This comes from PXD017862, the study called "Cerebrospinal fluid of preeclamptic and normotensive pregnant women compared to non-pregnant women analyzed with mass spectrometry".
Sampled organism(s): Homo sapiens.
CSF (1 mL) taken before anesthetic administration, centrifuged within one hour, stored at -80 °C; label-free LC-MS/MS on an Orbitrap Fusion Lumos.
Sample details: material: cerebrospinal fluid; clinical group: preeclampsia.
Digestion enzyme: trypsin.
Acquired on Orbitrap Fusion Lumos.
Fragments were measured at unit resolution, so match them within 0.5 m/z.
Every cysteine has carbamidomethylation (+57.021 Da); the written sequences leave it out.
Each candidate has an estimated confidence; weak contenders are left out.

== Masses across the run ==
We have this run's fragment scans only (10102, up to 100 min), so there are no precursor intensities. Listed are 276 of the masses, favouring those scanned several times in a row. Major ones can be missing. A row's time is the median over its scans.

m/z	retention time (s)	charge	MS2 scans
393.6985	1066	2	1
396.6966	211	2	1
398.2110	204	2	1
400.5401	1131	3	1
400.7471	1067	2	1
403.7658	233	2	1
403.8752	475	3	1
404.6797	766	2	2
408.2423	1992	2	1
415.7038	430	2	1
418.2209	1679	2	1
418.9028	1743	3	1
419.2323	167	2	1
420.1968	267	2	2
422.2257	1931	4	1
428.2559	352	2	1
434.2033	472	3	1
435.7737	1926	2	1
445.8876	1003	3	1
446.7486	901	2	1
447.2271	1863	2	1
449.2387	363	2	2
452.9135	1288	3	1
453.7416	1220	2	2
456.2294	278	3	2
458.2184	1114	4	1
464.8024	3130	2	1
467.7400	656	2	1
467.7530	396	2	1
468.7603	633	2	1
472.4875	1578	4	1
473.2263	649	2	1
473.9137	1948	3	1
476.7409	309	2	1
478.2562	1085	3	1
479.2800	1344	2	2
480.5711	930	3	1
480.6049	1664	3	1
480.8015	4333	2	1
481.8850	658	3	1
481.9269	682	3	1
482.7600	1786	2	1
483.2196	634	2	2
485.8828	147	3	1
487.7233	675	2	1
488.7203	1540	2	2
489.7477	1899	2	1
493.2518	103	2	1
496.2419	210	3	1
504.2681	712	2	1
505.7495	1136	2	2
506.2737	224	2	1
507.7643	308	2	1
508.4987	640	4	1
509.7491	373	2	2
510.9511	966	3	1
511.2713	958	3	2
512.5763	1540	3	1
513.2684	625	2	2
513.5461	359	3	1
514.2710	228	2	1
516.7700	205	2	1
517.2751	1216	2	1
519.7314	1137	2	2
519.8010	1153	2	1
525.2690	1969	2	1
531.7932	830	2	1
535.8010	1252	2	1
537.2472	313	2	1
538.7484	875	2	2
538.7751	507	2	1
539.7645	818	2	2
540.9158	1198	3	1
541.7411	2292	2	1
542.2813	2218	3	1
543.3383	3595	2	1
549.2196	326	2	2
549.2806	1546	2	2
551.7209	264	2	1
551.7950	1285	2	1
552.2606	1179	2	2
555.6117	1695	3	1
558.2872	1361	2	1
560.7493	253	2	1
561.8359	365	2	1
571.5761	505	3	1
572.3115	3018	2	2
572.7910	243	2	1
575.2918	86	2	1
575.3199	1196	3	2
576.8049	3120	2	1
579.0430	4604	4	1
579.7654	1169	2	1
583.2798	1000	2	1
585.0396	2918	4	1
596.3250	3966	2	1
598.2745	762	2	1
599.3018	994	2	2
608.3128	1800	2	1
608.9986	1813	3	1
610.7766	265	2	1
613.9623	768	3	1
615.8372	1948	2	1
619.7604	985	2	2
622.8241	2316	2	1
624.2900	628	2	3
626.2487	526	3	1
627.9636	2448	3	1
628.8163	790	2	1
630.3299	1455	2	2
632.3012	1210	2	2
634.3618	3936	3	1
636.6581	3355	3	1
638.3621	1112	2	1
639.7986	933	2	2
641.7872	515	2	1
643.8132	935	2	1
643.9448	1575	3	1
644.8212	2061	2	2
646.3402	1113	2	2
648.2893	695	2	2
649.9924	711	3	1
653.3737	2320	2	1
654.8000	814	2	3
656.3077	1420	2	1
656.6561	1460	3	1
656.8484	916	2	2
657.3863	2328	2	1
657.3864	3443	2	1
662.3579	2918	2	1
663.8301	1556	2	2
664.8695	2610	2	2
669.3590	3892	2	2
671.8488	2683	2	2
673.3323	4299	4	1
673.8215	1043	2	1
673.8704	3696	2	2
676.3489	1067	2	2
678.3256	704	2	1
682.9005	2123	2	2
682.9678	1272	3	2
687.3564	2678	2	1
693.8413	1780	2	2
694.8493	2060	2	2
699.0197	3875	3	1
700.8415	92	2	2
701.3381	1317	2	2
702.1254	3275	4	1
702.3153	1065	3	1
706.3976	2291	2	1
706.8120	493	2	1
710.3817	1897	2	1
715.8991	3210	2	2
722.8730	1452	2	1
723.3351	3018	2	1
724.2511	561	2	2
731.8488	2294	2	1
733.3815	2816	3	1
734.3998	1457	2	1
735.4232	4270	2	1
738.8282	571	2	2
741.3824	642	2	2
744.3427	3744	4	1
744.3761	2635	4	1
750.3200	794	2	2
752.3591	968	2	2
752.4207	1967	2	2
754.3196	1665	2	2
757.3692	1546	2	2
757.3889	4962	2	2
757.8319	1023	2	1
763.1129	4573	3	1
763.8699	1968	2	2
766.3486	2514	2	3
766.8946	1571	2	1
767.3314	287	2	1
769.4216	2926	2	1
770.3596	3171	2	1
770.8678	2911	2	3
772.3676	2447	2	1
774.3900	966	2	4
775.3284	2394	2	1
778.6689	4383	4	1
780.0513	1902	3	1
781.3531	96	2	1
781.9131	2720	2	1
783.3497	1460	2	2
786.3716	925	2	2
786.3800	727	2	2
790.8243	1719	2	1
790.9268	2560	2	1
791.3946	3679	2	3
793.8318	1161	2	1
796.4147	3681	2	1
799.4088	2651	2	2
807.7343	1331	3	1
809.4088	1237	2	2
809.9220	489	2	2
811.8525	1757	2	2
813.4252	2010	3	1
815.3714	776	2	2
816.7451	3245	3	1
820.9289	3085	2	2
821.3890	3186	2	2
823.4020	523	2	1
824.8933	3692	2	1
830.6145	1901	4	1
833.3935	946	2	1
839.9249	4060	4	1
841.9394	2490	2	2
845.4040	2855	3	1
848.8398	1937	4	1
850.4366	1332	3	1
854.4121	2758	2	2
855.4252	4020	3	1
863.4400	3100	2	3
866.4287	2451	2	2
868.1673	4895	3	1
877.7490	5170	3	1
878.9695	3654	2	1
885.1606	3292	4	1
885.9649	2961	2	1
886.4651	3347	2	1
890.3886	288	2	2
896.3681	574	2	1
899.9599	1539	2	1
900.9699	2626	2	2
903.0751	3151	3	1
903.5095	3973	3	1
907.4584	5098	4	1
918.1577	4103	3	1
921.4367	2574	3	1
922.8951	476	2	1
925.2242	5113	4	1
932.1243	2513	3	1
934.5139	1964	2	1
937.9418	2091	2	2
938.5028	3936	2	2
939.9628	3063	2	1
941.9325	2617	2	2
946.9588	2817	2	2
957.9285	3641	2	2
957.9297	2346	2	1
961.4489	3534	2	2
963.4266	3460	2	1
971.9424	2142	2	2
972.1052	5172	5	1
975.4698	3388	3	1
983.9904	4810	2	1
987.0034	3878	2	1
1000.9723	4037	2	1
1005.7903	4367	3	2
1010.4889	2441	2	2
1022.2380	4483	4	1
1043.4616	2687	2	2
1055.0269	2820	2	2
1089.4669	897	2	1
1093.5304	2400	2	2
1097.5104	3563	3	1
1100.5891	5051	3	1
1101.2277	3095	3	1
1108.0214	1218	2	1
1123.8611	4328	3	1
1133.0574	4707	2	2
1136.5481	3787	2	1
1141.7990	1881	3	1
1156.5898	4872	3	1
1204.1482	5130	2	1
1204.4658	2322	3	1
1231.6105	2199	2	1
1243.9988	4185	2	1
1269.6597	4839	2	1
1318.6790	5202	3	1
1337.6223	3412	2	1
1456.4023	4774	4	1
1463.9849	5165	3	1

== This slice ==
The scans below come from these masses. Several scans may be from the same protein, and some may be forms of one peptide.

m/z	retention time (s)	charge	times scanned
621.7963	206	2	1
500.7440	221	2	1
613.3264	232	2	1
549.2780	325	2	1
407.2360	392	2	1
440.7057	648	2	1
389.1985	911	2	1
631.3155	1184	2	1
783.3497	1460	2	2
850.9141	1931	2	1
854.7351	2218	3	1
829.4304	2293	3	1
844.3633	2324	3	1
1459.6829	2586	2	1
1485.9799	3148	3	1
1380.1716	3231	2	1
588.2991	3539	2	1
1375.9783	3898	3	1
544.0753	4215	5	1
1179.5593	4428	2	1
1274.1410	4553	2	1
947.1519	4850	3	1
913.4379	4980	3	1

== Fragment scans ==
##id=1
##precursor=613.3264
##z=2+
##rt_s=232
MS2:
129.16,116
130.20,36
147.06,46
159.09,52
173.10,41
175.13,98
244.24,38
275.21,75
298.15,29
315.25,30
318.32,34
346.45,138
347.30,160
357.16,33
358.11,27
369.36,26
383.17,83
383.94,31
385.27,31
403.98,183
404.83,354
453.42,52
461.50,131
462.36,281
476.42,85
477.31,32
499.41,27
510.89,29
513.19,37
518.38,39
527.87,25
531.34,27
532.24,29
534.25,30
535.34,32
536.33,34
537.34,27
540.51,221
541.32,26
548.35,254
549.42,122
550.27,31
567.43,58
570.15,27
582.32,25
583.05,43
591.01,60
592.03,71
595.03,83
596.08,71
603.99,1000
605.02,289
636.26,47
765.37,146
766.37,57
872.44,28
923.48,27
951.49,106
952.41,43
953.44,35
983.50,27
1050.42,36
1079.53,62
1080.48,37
Leading candidate: LRDNHEWKK (probable, 95%)
From: Ribonuclease T2 (RNASET2, O00584)
Annotation: 147.06 y1, 275.21 y2, 385.27 b3, 499.41 b4, 636.26 b5, 765.37 b6, 383.17 b6 2+, 951.49 b7, 476.42 b7 2+, 1079.53 b8, 540.51 b8 2+, 129.16 y1-H2O, 357.16 a3, 923.48 a7, 603.99 precursor-H2O 2+, 159.09 imm(W), 766.37 b6 isotope, 952.41 b7 isotope, 1080.48 b8 isotope

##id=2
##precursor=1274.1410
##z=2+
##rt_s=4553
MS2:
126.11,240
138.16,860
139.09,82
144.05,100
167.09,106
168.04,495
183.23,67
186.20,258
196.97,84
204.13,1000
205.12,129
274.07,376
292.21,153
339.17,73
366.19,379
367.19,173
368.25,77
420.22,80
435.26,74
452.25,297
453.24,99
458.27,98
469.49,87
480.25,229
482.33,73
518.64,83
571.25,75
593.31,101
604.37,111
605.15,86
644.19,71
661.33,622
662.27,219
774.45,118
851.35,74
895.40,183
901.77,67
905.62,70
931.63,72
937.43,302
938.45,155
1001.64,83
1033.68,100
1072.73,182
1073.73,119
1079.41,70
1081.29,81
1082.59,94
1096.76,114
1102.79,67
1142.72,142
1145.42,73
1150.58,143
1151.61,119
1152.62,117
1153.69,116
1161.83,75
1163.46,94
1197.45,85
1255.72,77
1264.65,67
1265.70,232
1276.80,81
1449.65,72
Leading candidate: QTGPILGNMWAIDNVYIGPSCLK (probable, 90%)
From: Reelin (RELN, P78509)
Annotation: 420.22 y3, 604.37 y5, 661.33 y6, 774.45 y7, 937.43 y8, 1150.58 y10, 1449.65 y13, 1082.59 y19 2+, 644.19 y6-NH3, 366.19 b4-H2O, 480.25 b5-NH3, 593.31 b6-NH3, 895.40 b9-NH3, 1264.65 b12-H2O, 662.27 y6 isotope, 938.45 y8 isotope

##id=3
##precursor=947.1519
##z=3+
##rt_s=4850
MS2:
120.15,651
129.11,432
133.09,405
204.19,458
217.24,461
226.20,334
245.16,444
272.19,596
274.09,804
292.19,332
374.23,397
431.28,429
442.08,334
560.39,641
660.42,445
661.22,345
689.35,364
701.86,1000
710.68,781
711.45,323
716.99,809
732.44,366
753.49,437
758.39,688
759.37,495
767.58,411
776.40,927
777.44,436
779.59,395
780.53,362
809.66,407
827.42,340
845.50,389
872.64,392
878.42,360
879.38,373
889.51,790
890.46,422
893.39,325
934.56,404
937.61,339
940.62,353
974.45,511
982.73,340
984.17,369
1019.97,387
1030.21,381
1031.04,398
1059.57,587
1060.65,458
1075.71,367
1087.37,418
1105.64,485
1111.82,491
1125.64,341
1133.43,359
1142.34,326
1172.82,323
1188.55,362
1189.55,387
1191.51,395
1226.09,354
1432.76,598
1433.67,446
Leading candidate: SALLYDSLQTESVPFEGLLSEGNTIR (probable, 90%)
From: Seizure 6-like protein (SEZ6L, Q9BYH1)
Annotation: 560.39 y5, 689.35 y6, 776.40 y7, 889.51 y8, 1059.57 y10, 1188.55 y11, 1432.76 y13, 716.99 y13 2+, 272.19 b3, 1226.09 b23 2+, 845.50 b8-H2O, 120.15 imm(F), 777.44 y7 isotope, 890.46 y8 isotope, 1060.65 y10 isotope, 1433.67 y13 isotope

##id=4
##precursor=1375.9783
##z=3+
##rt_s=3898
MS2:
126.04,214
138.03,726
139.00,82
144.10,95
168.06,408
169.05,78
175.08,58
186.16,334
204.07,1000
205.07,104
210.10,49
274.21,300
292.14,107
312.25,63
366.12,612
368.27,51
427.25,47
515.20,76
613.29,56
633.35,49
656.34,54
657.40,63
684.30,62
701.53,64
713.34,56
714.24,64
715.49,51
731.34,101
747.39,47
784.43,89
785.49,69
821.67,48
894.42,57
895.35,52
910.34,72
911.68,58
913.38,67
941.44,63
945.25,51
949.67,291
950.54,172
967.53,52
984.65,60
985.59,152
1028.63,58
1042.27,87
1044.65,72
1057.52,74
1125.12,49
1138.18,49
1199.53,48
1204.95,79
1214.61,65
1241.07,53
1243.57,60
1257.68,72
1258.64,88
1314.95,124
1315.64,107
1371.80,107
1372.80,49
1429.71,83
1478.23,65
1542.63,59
Leading candidate: VTEANWETIQGGVIGSGCGQLAPYAHGDSLYFNGCQIR (probable, 90%)
From: Reelin (RELN, P78509)
Annotation: 175.08 y1, 633.35 y5, 747.39 y6, 894.42 y7, 1057.52 y8, 1257.68 y10, 1429.71 y12, 715.49 y12 2+, 949.67 y16 2+, 1314.95 y24 2+, 515.20 b5, 1044.65 b9, 1125.12 y20-H2O 2+, 312.25 b3-H2O, 684.30 b6-NH3, 913.38 b8-H2O, 1258.64 a12

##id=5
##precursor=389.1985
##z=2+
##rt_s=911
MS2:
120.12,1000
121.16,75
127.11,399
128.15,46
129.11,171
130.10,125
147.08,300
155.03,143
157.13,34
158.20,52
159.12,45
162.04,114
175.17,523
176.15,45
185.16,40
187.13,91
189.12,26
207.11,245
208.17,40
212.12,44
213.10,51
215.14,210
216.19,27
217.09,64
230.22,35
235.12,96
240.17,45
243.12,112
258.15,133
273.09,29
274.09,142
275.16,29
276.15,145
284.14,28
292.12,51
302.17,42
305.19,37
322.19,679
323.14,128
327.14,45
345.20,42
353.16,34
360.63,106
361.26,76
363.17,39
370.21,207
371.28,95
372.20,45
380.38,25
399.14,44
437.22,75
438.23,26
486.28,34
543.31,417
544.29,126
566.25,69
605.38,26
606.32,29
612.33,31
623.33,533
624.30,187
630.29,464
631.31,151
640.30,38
Leading candidate: no reliable match

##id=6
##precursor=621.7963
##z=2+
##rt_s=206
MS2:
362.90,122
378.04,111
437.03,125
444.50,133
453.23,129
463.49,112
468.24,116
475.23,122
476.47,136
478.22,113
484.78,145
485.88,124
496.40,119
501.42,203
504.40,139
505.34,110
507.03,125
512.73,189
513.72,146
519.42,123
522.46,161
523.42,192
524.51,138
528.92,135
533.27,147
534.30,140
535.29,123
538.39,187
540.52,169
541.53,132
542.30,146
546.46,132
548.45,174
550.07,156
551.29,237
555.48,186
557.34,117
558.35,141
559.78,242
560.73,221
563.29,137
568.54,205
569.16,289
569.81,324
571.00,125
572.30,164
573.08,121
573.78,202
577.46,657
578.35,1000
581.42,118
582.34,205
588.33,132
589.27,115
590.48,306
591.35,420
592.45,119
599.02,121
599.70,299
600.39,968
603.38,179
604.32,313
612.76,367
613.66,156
Leading candidate: unassigned

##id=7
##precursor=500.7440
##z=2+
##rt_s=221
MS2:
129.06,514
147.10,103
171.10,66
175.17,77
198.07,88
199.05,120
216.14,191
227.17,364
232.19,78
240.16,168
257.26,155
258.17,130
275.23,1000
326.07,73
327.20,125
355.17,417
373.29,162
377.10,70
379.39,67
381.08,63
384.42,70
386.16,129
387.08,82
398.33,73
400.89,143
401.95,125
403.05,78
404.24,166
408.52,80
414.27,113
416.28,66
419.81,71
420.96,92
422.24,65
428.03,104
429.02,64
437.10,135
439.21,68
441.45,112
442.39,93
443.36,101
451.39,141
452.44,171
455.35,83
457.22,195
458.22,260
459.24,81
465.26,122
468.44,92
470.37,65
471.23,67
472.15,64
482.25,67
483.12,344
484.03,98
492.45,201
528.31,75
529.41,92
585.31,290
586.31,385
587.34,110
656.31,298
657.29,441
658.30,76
Leading candidate: QQTGGAPEGR (secure, 99%)
From: NTPase KAP family P-loop domain-containing protein 1 (NKPD1, Q17RQ9)
Annotation: 175.17 y1, 232.19 y2, 458.22 y4, 529.41 y5, 586.31 y6, 257.26 b2, 240.16 b2-NH3, 398.33 b4-NH3, 459.24 y4 isotope, 587.34 y6 isotope

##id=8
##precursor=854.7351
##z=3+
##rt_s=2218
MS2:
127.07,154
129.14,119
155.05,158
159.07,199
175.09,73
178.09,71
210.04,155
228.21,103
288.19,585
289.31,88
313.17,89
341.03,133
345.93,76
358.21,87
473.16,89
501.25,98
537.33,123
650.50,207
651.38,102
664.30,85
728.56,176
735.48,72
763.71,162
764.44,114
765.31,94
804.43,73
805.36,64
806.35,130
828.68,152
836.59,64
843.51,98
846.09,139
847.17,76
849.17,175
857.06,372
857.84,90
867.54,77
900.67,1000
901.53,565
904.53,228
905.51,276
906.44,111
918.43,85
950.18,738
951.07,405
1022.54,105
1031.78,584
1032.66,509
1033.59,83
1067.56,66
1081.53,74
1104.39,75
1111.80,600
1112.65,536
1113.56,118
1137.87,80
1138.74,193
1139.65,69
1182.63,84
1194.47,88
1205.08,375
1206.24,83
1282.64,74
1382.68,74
Leading candidate: GPWCYVSGEAGVPEKRPCEDLR (secure, 99%)
From: Phosphoinositide-3-kinase-interacting protein 1 (PIK3IP1, Q96FE7)
Annotation: 175.09 y1, 288.19 y2, 537.33 y8 2+, 650.50 y10 2+, 728.56 y12 2+, 763.71 y13 2+, 828.68 y14 2+, 857.06 y15 2+, 900.67 y16 2+, 950.18 y17 2+, 1031.78 y18 2+, 1111.80 y19 2+, 155.05 b2, 341.03 b3, 501.25 b4, 664.30 b5, 1137.87 b20 2+, 1194.47 b21 2+, 1282.64 y10-NH3, 1022.54 y18-H2O 2+, 127.07 a2, 313.17 a3, 473.16 a4 or y7 2+, 159.07 imm(W)

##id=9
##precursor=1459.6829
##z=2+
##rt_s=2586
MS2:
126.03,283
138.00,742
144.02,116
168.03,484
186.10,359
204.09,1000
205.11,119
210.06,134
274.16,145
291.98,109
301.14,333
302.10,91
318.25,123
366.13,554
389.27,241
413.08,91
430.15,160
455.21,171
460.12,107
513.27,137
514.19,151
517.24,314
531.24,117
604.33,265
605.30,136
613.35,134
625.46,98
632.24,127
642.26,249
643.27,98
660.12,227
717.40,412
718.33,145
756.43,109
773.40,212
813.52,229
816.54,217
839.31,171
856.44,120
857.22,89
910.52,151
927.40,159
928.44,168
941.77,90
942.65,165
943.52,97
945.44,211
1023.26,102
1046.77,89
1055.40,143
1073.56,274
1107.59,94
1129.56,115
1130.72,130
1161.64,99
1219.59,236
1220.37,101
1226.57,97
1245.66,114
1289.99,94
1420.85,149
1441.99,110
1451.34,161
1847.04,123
Leading candidate: NWETEITAQPDGGKTENCAVLSGAANGK (secure, 99%)
From: Tetranectin (CLEC3B, P05452)
Annotation: 204.09 y2, 318.25 y3, 389.27 y4, 460.12 y5, 517.24 y6, 604.33 y7, 717.40 y8, 816.54 y9, 1161.64 y12, 1023.26 y21 2+, 301.14 b2, 430.15 b3, 531.24 b4, 773.40 b6, 945.44 b8, 186.10 y2-H2O, 413.08 b3-NH3, 513.27 b4-H2O, 514.19 b4-NH3, 642.26 b5-H2O, 756.43 b6-NH3, 856.44 b7-H2O, 927.40 b8-H2O, 928.44 b8-NH3, 1055.40 b9-H2O, 632.24 a5, 1073.56 b9 or y22 2+, 605.30 y7 isotope, 718.33 y8 isotope

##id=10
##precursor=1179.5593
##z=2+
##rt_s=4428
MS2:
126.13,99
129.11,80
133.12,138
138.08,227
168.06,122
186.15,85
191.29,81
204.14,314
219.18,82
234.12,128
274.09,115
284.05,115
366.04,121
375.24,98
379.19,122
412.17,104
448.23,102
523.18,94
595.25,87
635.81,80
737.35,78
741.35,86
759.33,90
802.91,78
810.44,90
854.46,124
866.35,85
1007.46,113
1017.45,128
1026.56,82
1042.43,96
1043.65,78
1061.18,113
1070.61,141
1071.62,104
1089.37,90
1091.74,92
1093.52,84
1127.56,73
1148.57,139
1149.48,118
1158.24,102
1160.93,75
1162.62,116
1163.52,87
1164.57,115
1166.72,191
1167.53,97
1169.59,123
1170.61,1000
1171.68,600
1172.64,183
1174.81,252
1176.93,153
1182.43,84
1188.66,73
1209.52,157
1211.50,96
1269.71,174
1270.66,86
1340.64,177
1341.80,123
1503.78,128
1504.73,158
Leading candidate: HNDNIM[+15.9949]LTKSGHMFHIDFGK (uncertain, 60%)
From: Phosphatidylinositol 3-kinase C2 domain-containing subunit gamma (PIK3C2G, O75747), if the peptide is right
Annotation: 204.14 y2, 1188.66 y10, 1504.73 y13, 741.35 b6, 854.46 b7, 129.11 y1-H2O, 186.15 y2-H2O, 448.23 y4-H2O, 234.12 b2-H2O, 1209.52 b11-H2O

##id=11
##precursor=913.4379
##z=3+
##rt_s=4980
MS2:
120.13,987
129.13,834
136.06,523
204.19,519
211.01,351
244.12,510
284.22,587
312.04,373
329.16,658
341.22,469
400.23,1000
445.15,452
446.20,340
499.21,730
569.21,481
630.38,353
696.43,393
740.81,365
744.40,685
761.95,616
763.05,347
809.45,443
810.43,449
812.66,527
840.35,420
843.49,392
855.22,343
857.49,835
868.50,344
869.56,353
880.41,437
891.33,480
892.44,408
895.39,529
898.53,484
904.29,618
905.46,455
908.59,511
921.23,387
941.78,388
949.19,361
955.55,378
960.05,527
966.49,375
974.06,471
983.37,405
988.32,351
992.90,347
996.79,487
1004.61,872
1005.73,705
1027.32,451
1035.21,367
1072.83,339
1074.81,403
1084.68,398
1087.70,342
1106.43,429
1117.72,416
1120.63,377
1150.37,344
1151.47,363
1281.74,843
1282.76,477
Leading candidate: VFDTYSPHEDEAMVLFLNMVAPGR (secure, 99%)
From: Protein O-linked-mannose beta-1,2-N-acetylglucosaminyltransferase 1 (POMGNT1, Q8WZA1)
Annotation: 329.16 y3, 400.23 y4, 499.21 y5, 630.38 y6, 744.40 y7, 857.49 y8, 1004.61 y9, 1117.72 y10, 810.43 b7, 696.43 b12 2+, 761.95 b13 2+, 1120.63 b19 2+, 120.13 imm(F), 136.06 imm(Y), 1005.73 y9 isotope

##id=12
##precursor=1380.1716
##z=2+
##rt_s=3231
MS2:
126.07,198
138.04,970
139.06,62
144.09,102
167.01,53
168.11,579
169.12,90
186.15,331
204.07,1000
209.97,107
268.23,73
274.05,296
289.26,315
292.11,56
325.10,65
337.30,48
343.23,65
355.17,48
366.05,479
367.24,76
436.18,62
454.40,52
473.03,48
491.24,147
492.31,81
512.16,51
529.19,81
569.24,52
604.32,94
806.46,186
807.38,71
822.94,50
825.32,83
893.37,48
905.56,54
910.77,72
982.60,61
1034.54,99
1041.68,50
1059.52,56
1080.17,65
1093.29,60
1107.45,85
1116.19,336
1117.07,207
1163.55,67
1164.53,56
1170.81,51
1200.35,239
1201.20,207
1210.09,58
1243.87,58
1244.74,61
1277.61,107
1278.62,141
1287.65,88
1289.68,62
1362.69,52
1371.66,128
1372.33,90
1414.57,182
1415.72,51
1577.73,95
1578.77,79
Leading candidate: VSSSPAPAVSWLYHNEEVTTISDNR (secure, 99%)
From: Neural cell adhesion molecule 2 (NCAM2, O15394)
Annotation: 289.26 y2, 491.24 y4, 604.32 y5, 806.46 y7, 905.56 y8, 1034.54 y9, 1163.55 y10, 1277.61 y11, 1414.57 y12, 1577.73 y13, 982.60 y16 2+, 1116.19 y19 2+, 1200.35 y21 2+, 1243.87 y22 2+, 274.05 b3, 529.19 b6, 343.23 b4-H2O, 1041.68 a11, 807.38 y7 isotope, 1415.72 y12 isotope

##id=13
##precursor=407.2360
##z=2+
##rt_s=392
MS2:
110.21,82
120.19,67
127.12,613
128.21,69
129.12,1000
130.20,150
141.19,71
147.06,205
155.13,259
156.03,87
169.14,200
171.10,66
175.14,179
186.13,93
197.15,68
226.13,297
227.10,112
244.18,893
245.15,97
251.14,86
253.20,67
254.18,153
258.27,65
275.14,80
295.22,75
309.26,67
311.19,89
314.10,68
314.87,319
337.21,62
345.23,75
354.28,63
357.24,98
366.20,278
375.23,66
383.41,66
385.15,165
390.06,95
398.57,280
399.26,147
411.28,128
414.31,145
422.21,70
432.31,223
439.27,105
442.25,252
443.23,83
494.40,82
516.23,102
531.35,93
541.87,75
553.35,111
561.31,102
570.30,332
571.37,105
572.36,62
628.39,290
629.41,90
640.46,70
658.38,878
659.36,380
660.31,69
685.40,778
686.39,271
Leading candidate: KGPVGMPK (secure, 99%)
From: WAP, Kazal, immunoglobulin, Kunitz and NTR domain-containing protein 2 (WFIKKN2, Q8TEU8)
Annotation: 147.06 y1, 244.18 y2, 375.23 y3, 432.31 y4, 531.35 y5, 628.39 y6, 314.87 y6 2+, 685.40 y7, 186.13 b2, 439.27 b5, 570.30 b6, 129.12 y1-H2O, 226.13 y2-H2O, 357.24 y3-H2O, 169.14 b2-NH3, 422.21 b5-NH3, 553.35 b6-NH3, 354.28 a4, 571.37 b6 isotope, 629.41 y6 isotope, 686.39 y7 isotope

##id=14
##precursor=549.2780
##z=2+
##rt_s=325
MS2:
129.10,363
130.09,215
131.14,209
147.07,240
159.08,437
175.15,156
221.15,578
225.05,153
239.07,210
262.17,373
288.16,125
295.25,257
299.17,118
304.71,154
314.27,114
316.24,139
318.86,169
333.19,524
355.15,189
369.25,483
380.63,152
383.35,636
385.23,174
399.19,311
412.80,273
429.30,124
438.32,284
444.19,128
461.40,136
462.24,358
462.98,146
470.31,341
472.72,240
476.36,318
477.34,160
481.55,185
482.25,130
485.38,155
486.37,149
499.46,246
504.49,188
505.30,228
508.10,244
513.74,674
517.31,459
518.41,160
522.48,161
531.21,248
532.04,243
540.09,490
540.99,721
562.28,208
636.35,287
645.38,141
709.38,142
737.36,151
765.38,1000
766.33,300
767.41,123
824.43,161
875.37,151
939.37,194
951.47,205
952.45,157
Against scan 1, the neutral mass is about 128.10 Da lighter. The peaks in common include that scan's b3, b5, b6, b6 2+, b7, b7 2+ and y1.
Leading candidate: LRDNHEWK (secure, 99%)
From: Ribonuclease T2 (RNASET2, O00584)
Annotation: 147.07 y1, 333.19 y2, 462.24 y3, 385.23 b3, 636.35 b5, 765.38 b6, 383.35 b6 2+, 951.47 b7, 476.36 b7 2+, 129.10 y1-H2O, 444.19 y3-H2O, 482.25 b4-NH3, 737.36 a6, 540.09 precursor-H2O 2+, 159.08 imm(W), 766.33 b6 isotope, 952.45 b7 isotope

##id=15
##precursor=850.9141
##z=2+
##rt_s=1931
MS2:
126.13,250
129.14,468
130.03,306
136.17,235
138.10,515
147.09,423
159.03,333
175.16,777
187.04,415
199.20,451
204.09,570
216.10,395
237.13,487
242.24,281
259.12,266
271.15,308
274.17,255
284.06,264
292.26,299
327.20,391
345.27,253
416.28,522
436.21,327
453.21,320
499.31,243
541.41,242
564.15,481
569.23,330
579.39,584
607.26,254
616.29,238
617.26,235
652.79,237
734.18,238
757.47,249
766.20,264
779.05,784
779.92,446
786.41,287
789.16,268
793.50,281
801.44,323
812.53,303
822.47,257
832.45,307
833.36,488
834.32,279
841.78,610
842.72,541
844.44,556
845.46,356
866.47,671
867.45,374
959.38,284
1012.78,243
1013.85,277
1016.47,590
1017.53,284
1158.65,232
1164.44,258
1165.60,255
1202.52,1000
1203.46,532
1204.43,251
Leading candidate: GSPSGIWGDSPEDIRK (secure, 99%)
From: Dyslexia-associated protein KIAA0319 (KIAA0319, Q5VV43)
Annotation: 147.09 y1, 416.28 y3, 757.47 y6, 844.44 y7, 959.38 y8, 1016.47 y9, 1202.52 y10, 779.05 y14 2+, 822.47 y15 2+, 242.24 b3, 499.31 b6, 129.14 y1-H2O, 841.78 precursor-H2O 2+, 159.03 imm(W), 845.46 y7 isotope, 1017.53 y9 isotope, 1203.46 y10 isotope

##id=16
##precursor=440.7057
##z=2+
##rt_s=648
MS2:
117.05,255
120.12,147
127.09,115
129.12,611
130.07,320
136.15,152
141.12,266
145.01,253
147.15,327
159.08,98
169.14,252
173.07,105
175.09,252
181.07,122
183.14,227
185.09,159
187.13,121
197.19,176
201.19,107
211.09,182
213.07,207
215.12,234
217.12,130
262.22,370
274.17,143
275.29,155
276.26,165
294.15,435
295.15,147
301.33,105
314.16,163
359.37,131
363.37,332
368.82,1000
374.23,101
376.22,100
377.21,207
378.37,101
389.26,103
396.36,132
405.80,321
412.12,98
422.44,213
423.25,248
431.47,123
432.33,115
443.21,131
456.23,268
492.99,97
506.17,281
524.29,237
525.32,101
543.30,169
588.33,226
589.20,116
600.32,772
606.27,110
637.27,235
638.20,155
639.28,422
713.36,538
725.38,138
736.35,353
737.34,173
Leading candidate: unidentified

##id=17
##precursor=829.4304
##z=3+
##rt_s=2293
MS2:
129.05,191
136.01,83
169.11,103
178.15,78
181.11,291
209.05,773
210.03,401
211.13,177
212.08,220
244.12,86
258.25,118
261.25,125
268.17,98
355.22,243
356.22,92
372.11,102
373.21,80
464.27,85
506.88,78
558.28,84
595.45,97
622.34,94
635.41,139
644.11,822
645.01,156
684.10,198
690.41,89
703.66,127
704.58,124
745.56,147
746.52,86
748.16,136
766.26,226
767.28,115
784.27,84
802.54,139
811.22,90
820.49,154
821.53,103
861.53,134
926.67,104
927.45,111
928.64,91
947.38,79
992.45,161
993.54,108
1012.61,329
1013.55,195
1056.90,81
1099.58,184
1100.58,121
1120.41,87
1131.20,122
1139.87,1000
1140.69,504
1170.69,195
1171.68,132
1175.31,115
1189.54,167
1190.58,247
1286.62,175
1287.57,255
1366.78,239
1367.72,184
Leading candidate: HAPAEEMPEKPVASPLGPALYGPK (secure, 99%)
From: Proline-rich transmembrane protein 3 (PRRT3, Q5FWE3)
Annotation: 244.12 y2, 464.27 y4, 745.56 y7, 802.54 y8, 1012.61 y10, 506.88 y10 2+, 1099.58 y11, 1170.69 y12, 1366.78 y14, 684.10 y14 2+, 748.16 y15 2+, 926.67 y18 2+, 1139.87 y22 2+, 1175.31 y23 2+, 209.05 b2, 766.26 b7, 992.45 b9, 1120.41 b10, 947.38 b19-NH3 2+, 181.11 a2, 1189.54 a11, 635.41 y13 2+ or b6, 136.01 imm(Y), 746.52 y7 isotope, 767.28 b7 isotope, 993.54 b9 isotope, 1013.55 y10 isotope, 1100.58 y11 isotope, 1171.68 y12 isotope, 1367.72 y14 isotope

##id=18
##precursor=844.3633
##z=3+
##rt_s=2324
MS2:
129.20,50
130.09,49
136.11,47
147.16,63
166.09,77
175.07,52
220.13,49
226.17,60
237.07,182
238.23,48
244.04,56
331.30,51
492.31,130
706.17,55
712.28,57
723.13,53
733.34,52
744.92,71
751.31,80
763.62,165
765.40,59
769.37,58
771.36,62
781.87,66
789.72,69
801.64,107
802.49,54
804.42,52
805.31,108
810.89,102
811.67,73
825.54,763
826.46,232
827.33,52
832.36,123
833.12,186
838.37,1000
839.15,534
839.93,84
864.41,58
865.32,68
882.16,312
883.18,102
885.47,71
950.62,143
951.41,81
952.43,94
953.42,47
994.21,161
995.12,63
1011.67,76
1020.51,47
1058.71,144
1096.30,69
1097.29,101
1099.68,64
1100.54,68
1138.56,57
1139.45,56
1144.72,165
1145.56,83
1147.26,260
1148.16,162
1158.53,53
Leading candidate: ENGDESHLPERDSLSEEDWMR (secure, 99%)
From: Secretogranin-2 (SCG2, P13521)
Annotation: 175.07 y1, 492.31 y3, 952.43 y7, 712.28 y11 2+, 825.54 y13 2+, 882.16 y14 2+, 950.62 y15 2+, 994.21 y16 2+, 1058.71 y17 2+, 1144.72 y19 2+, 763.62 y19 3+, 801.64 y20 3+, 244.04 b2, 769.37 b7, 1020.51 b18 2+, 226.17 b2-H2O, 751.31 b7-H2O, 864.41 b8-H2O, 838.37 precursor-H2O 3+, 953.42 y7 isotope

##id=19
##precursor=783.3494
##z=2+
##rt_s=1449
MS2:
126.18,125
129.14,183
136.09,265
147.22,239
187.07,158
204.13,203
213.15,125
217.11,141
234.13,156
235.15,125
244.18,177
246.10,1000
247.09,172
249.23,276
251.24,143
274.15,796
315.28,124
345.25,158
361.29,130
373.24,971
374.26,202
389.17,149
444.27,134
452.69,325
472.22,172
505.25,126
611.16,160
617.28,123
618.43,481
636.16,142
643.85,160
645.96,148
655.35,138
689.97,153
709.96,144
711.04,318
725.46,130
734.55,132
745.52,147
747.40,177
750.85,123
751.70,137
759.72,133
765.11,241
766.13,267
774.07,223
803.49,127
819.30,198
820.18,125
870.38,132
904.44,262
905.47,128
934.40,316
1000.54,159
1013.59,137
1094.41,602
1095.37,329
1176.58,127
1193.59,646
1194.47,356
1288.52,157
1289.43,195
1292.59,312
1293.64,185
Leading candidate: CLVVCDSNPATDSK (secure, 99%)
From: Cerebellin-4 (CBLN4, Q9NTU7)
Annotation: 147.22 y1, 234.13 y2, 618.43 y6, 819.30 y8, 934.40 y9, 1094.41 y10, 1193.59 y11, 1292.59 y12, 274.15 b2, 373.24 b3, 472.22 b4, 747.40 b6, 129.14 y1-H2O, 217.11 y2-NH3, 1176.58 y11-NH3, 246.10 a2, 345.25 a3, 444.27 a4, 374.26 b3 isotope, 820.18 y8 isotope, 1095.37 y10 isotope, 1194.47 y11 isotope, 1293.64 y12 isotope

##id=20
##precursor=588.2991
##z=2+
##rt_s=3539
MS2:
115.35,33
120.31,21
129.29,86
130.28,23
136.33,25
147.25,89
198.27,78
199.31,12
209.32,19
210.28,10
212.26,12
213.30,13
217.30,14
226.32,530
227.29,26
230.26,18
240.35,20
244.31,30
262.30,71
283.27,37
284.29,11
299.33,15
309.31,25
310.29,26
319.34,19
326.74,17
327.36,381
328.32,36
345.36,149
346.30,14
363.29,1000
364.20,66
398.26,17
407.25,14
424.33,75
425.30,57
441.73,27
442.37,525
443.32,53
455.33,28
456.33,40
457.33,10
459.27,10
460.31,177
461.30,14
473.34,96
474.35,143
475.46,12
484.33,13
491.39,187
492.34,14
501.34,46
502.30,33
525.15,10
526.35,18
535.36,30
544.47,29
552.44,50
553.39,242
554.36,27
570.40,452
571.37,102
Leading candidate: KTDKNPEESK (probable, 90%)
From: Lymphatic vessel endothelial hyaluronic acid receptor 1 (LYVE1, Q9Y5Y7)
Annotation: 147.25 y1, 363.29 y3, 345.36 b3, 473.34 b4, 129.29 y1-H2O, 327.36 b3-H2O, 455.33 b4-H2O, 456.33 b4-NH3, 570.40 b5-NH3, 364.20 y3 isotope, 457.33 b4-NH3 isotope, 571.37 b5-NH3 isotope

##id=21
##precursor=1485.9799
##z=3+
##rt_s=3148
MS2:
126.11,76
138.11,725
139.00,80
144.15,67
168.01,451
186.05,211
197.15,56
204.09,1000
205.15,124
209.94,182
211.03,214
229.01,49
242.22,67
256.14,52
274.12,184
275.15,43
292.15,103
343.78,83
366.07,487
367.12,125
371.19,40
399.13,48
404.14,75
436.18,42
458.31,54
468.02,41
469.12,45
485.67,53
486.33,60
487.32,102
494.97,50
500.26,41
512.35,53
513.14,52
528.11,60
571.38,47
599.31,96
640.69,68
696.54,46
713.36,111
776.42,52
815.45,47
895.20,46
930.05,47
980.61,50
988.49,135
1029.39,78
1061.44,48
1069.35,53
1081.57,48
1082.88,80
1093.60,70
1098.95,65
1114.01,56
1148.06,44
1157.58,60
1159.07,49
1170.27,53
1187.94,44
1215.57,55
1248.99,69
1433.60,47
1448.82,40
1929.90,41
Leading candidate: AAVEDINPADDPNNQGEDEFEEAEQVREENLPDENEEQK (probable, 90%)
From: Golgi integral membrane protein 4 (GOLIM4, O00461)
Annotation: 138.11 y2 2+, 404.14 y3, 776.42 y6, 988.49 y8, 494.97 y8 2+, 1215.57 y10, 242.22 b3, 371.19 b4, 186.05 b4 2+, 486.33 b5, 599.31 b6, 713.36 b7, 458.31 a5, 571.38 a6

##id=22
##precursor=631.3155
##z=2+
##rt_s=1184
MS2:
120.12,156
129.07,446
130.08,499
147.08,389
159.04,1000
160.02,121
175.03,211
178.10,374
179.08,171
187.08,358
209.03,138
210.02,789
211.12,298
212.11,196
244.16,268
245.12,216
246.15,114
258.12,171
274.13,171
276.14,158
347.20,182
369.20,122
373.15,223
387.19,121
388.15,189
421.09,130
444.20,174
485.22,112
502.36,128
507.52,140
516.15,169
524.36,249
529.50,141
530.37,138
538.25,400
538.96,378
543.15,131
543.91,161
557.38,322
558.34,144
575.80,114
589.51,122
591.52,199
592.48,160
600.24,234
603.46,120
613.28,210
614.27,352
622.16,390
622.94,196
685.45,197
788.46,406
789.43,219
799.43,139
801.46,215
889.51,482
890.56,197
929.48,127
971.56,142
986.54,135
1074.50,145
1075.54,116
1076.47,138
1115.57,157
Leading candidate: EKNTSEVTEPK (favoured, 70%)
From: Uncharacterized protein CXorf58 (CXorf58, Q96LI9), if the peptide is right
Annotation: 147.08 y1, 244.16 y2, 373.15 y3, 258.12 b2, 788.46 b7, 889.51 b8, 1115.57 b10, 129.07 y1-H2O, 685.45 y6-NH3, 986.54 y9-H2O, 622.16 precursor-H2O 2+

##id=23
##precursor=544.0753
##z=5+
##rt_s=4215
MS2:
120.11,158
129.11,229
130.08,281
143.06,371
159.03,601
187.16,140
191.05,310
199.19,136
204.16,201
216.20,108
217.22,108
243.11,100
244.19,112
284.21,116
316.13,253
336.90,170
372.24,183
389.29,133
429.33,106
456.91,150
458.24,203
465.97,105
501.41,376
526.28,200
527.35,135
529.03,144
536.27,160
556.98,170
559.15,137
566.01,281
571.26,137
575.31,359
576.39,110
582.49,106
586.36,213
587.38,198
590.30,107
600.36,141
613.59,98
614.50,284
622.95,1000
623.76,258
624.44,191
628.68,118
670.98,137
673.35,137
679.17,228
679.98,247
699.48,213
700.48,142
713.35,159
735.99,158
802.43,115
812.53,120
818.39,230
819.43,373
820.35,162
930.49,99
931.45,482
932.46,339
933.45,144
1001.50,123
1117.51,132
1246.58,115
Leading candidate: DLSGNLWERSSGDGEELERLTKPK (probable, 90%)
From: UDP-sugar transporter protein SLC35A5 (SLC35A5, Q9BS91)
Annotation: 244.19 y2, 372.24 y3, 586.36 y5, 316.13 b3, 600.36 b6, 536.27 b9 2+, 802.43 b15 2+, 129.11 y1-H2O, 130.08 y1-NH3, 159.03 imm(W)

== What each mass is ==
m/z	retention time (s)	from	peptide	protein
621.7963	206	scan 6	unknown	-
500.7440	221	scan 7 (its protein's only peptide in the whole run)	QQTGGAPEGR	NKPD1 (rests on one peptide)
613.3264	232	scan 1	LRDNHEWKK	RNASET2
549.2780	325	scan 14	LRDNHEWK	RNASET2
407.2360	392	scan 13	KGPVGMPK	WFIKKN2
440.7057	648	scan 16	unknown	-
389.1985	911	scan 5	unknown	-
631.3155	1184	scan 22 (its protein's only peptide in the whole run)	EKNTSEVTEPK (uncertain)	CXorf58, if the peptide is right (rests on one peptide)
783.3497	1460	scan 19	CLVVCDSNPATDSK	CBLN4
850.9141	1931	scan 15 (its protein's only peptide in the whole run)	GSPSGIWGDSPEDIRK	KIAA0319 (rests on one peptide)
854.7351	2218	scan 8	GPWCYVSGEAGVPEKRPCEDLR	PIK3IP1
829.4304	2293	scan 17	HAPAEEMPEKPVASPLGPALYGPK	PRRT3
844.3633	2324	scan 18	ENGDESHLPERDSLSEEDWMR	SCG2
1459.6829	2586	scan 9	NWETEITAQPDGGKTENCAVLSGAANGK	CLEC3B
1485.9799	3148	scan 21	AAVEDINPADDPNNQGEDEFEEAEQVREENLPDENEEQK	GOLIM4
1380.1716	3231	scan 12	VSSSPAPAVSWLYHNEEVTTISDNR	NCAM2
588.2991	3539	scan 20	KTDKNPEESK	LYVE1
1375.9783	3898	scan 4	VTEANWETIQGGVIGSGCGQLAPYAHGDSLYFNGCQIR	RELN
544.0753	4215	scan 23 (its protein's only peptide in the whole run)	DLSGNLWERSSGDGEELERLTKPK	SLC35A5 (rests on one peptide)
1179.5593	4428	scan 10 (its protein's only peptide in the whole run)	HNDNIM[+15.9949]LTKSGHMFHIDFGK (uncertain)	PIK3C2G, if the peptide is right (rests on one peptide)
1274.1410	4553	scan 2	QTGPILGNMWAIDNVYIGPSCLK	RELN
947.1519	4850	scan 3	SALLYDSLQTESVPFEGLLSEGNTIR	SEZ6L
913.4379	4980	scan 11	VFDTYSPHEDEAMVLFLNMVAPGR	POMGNT1

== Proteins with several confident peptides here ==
- Scans 1 and 14: 2 peptides of Ribonuclease T2 (RNASET2, O00584). These scans cover residues 28-36 of its 256 residues.
- Scans 2 and 4: 2 peptides of Reelin (RELN, P78509). These scans cover residues 654-676 and 3278-3315 of its 3460 residues.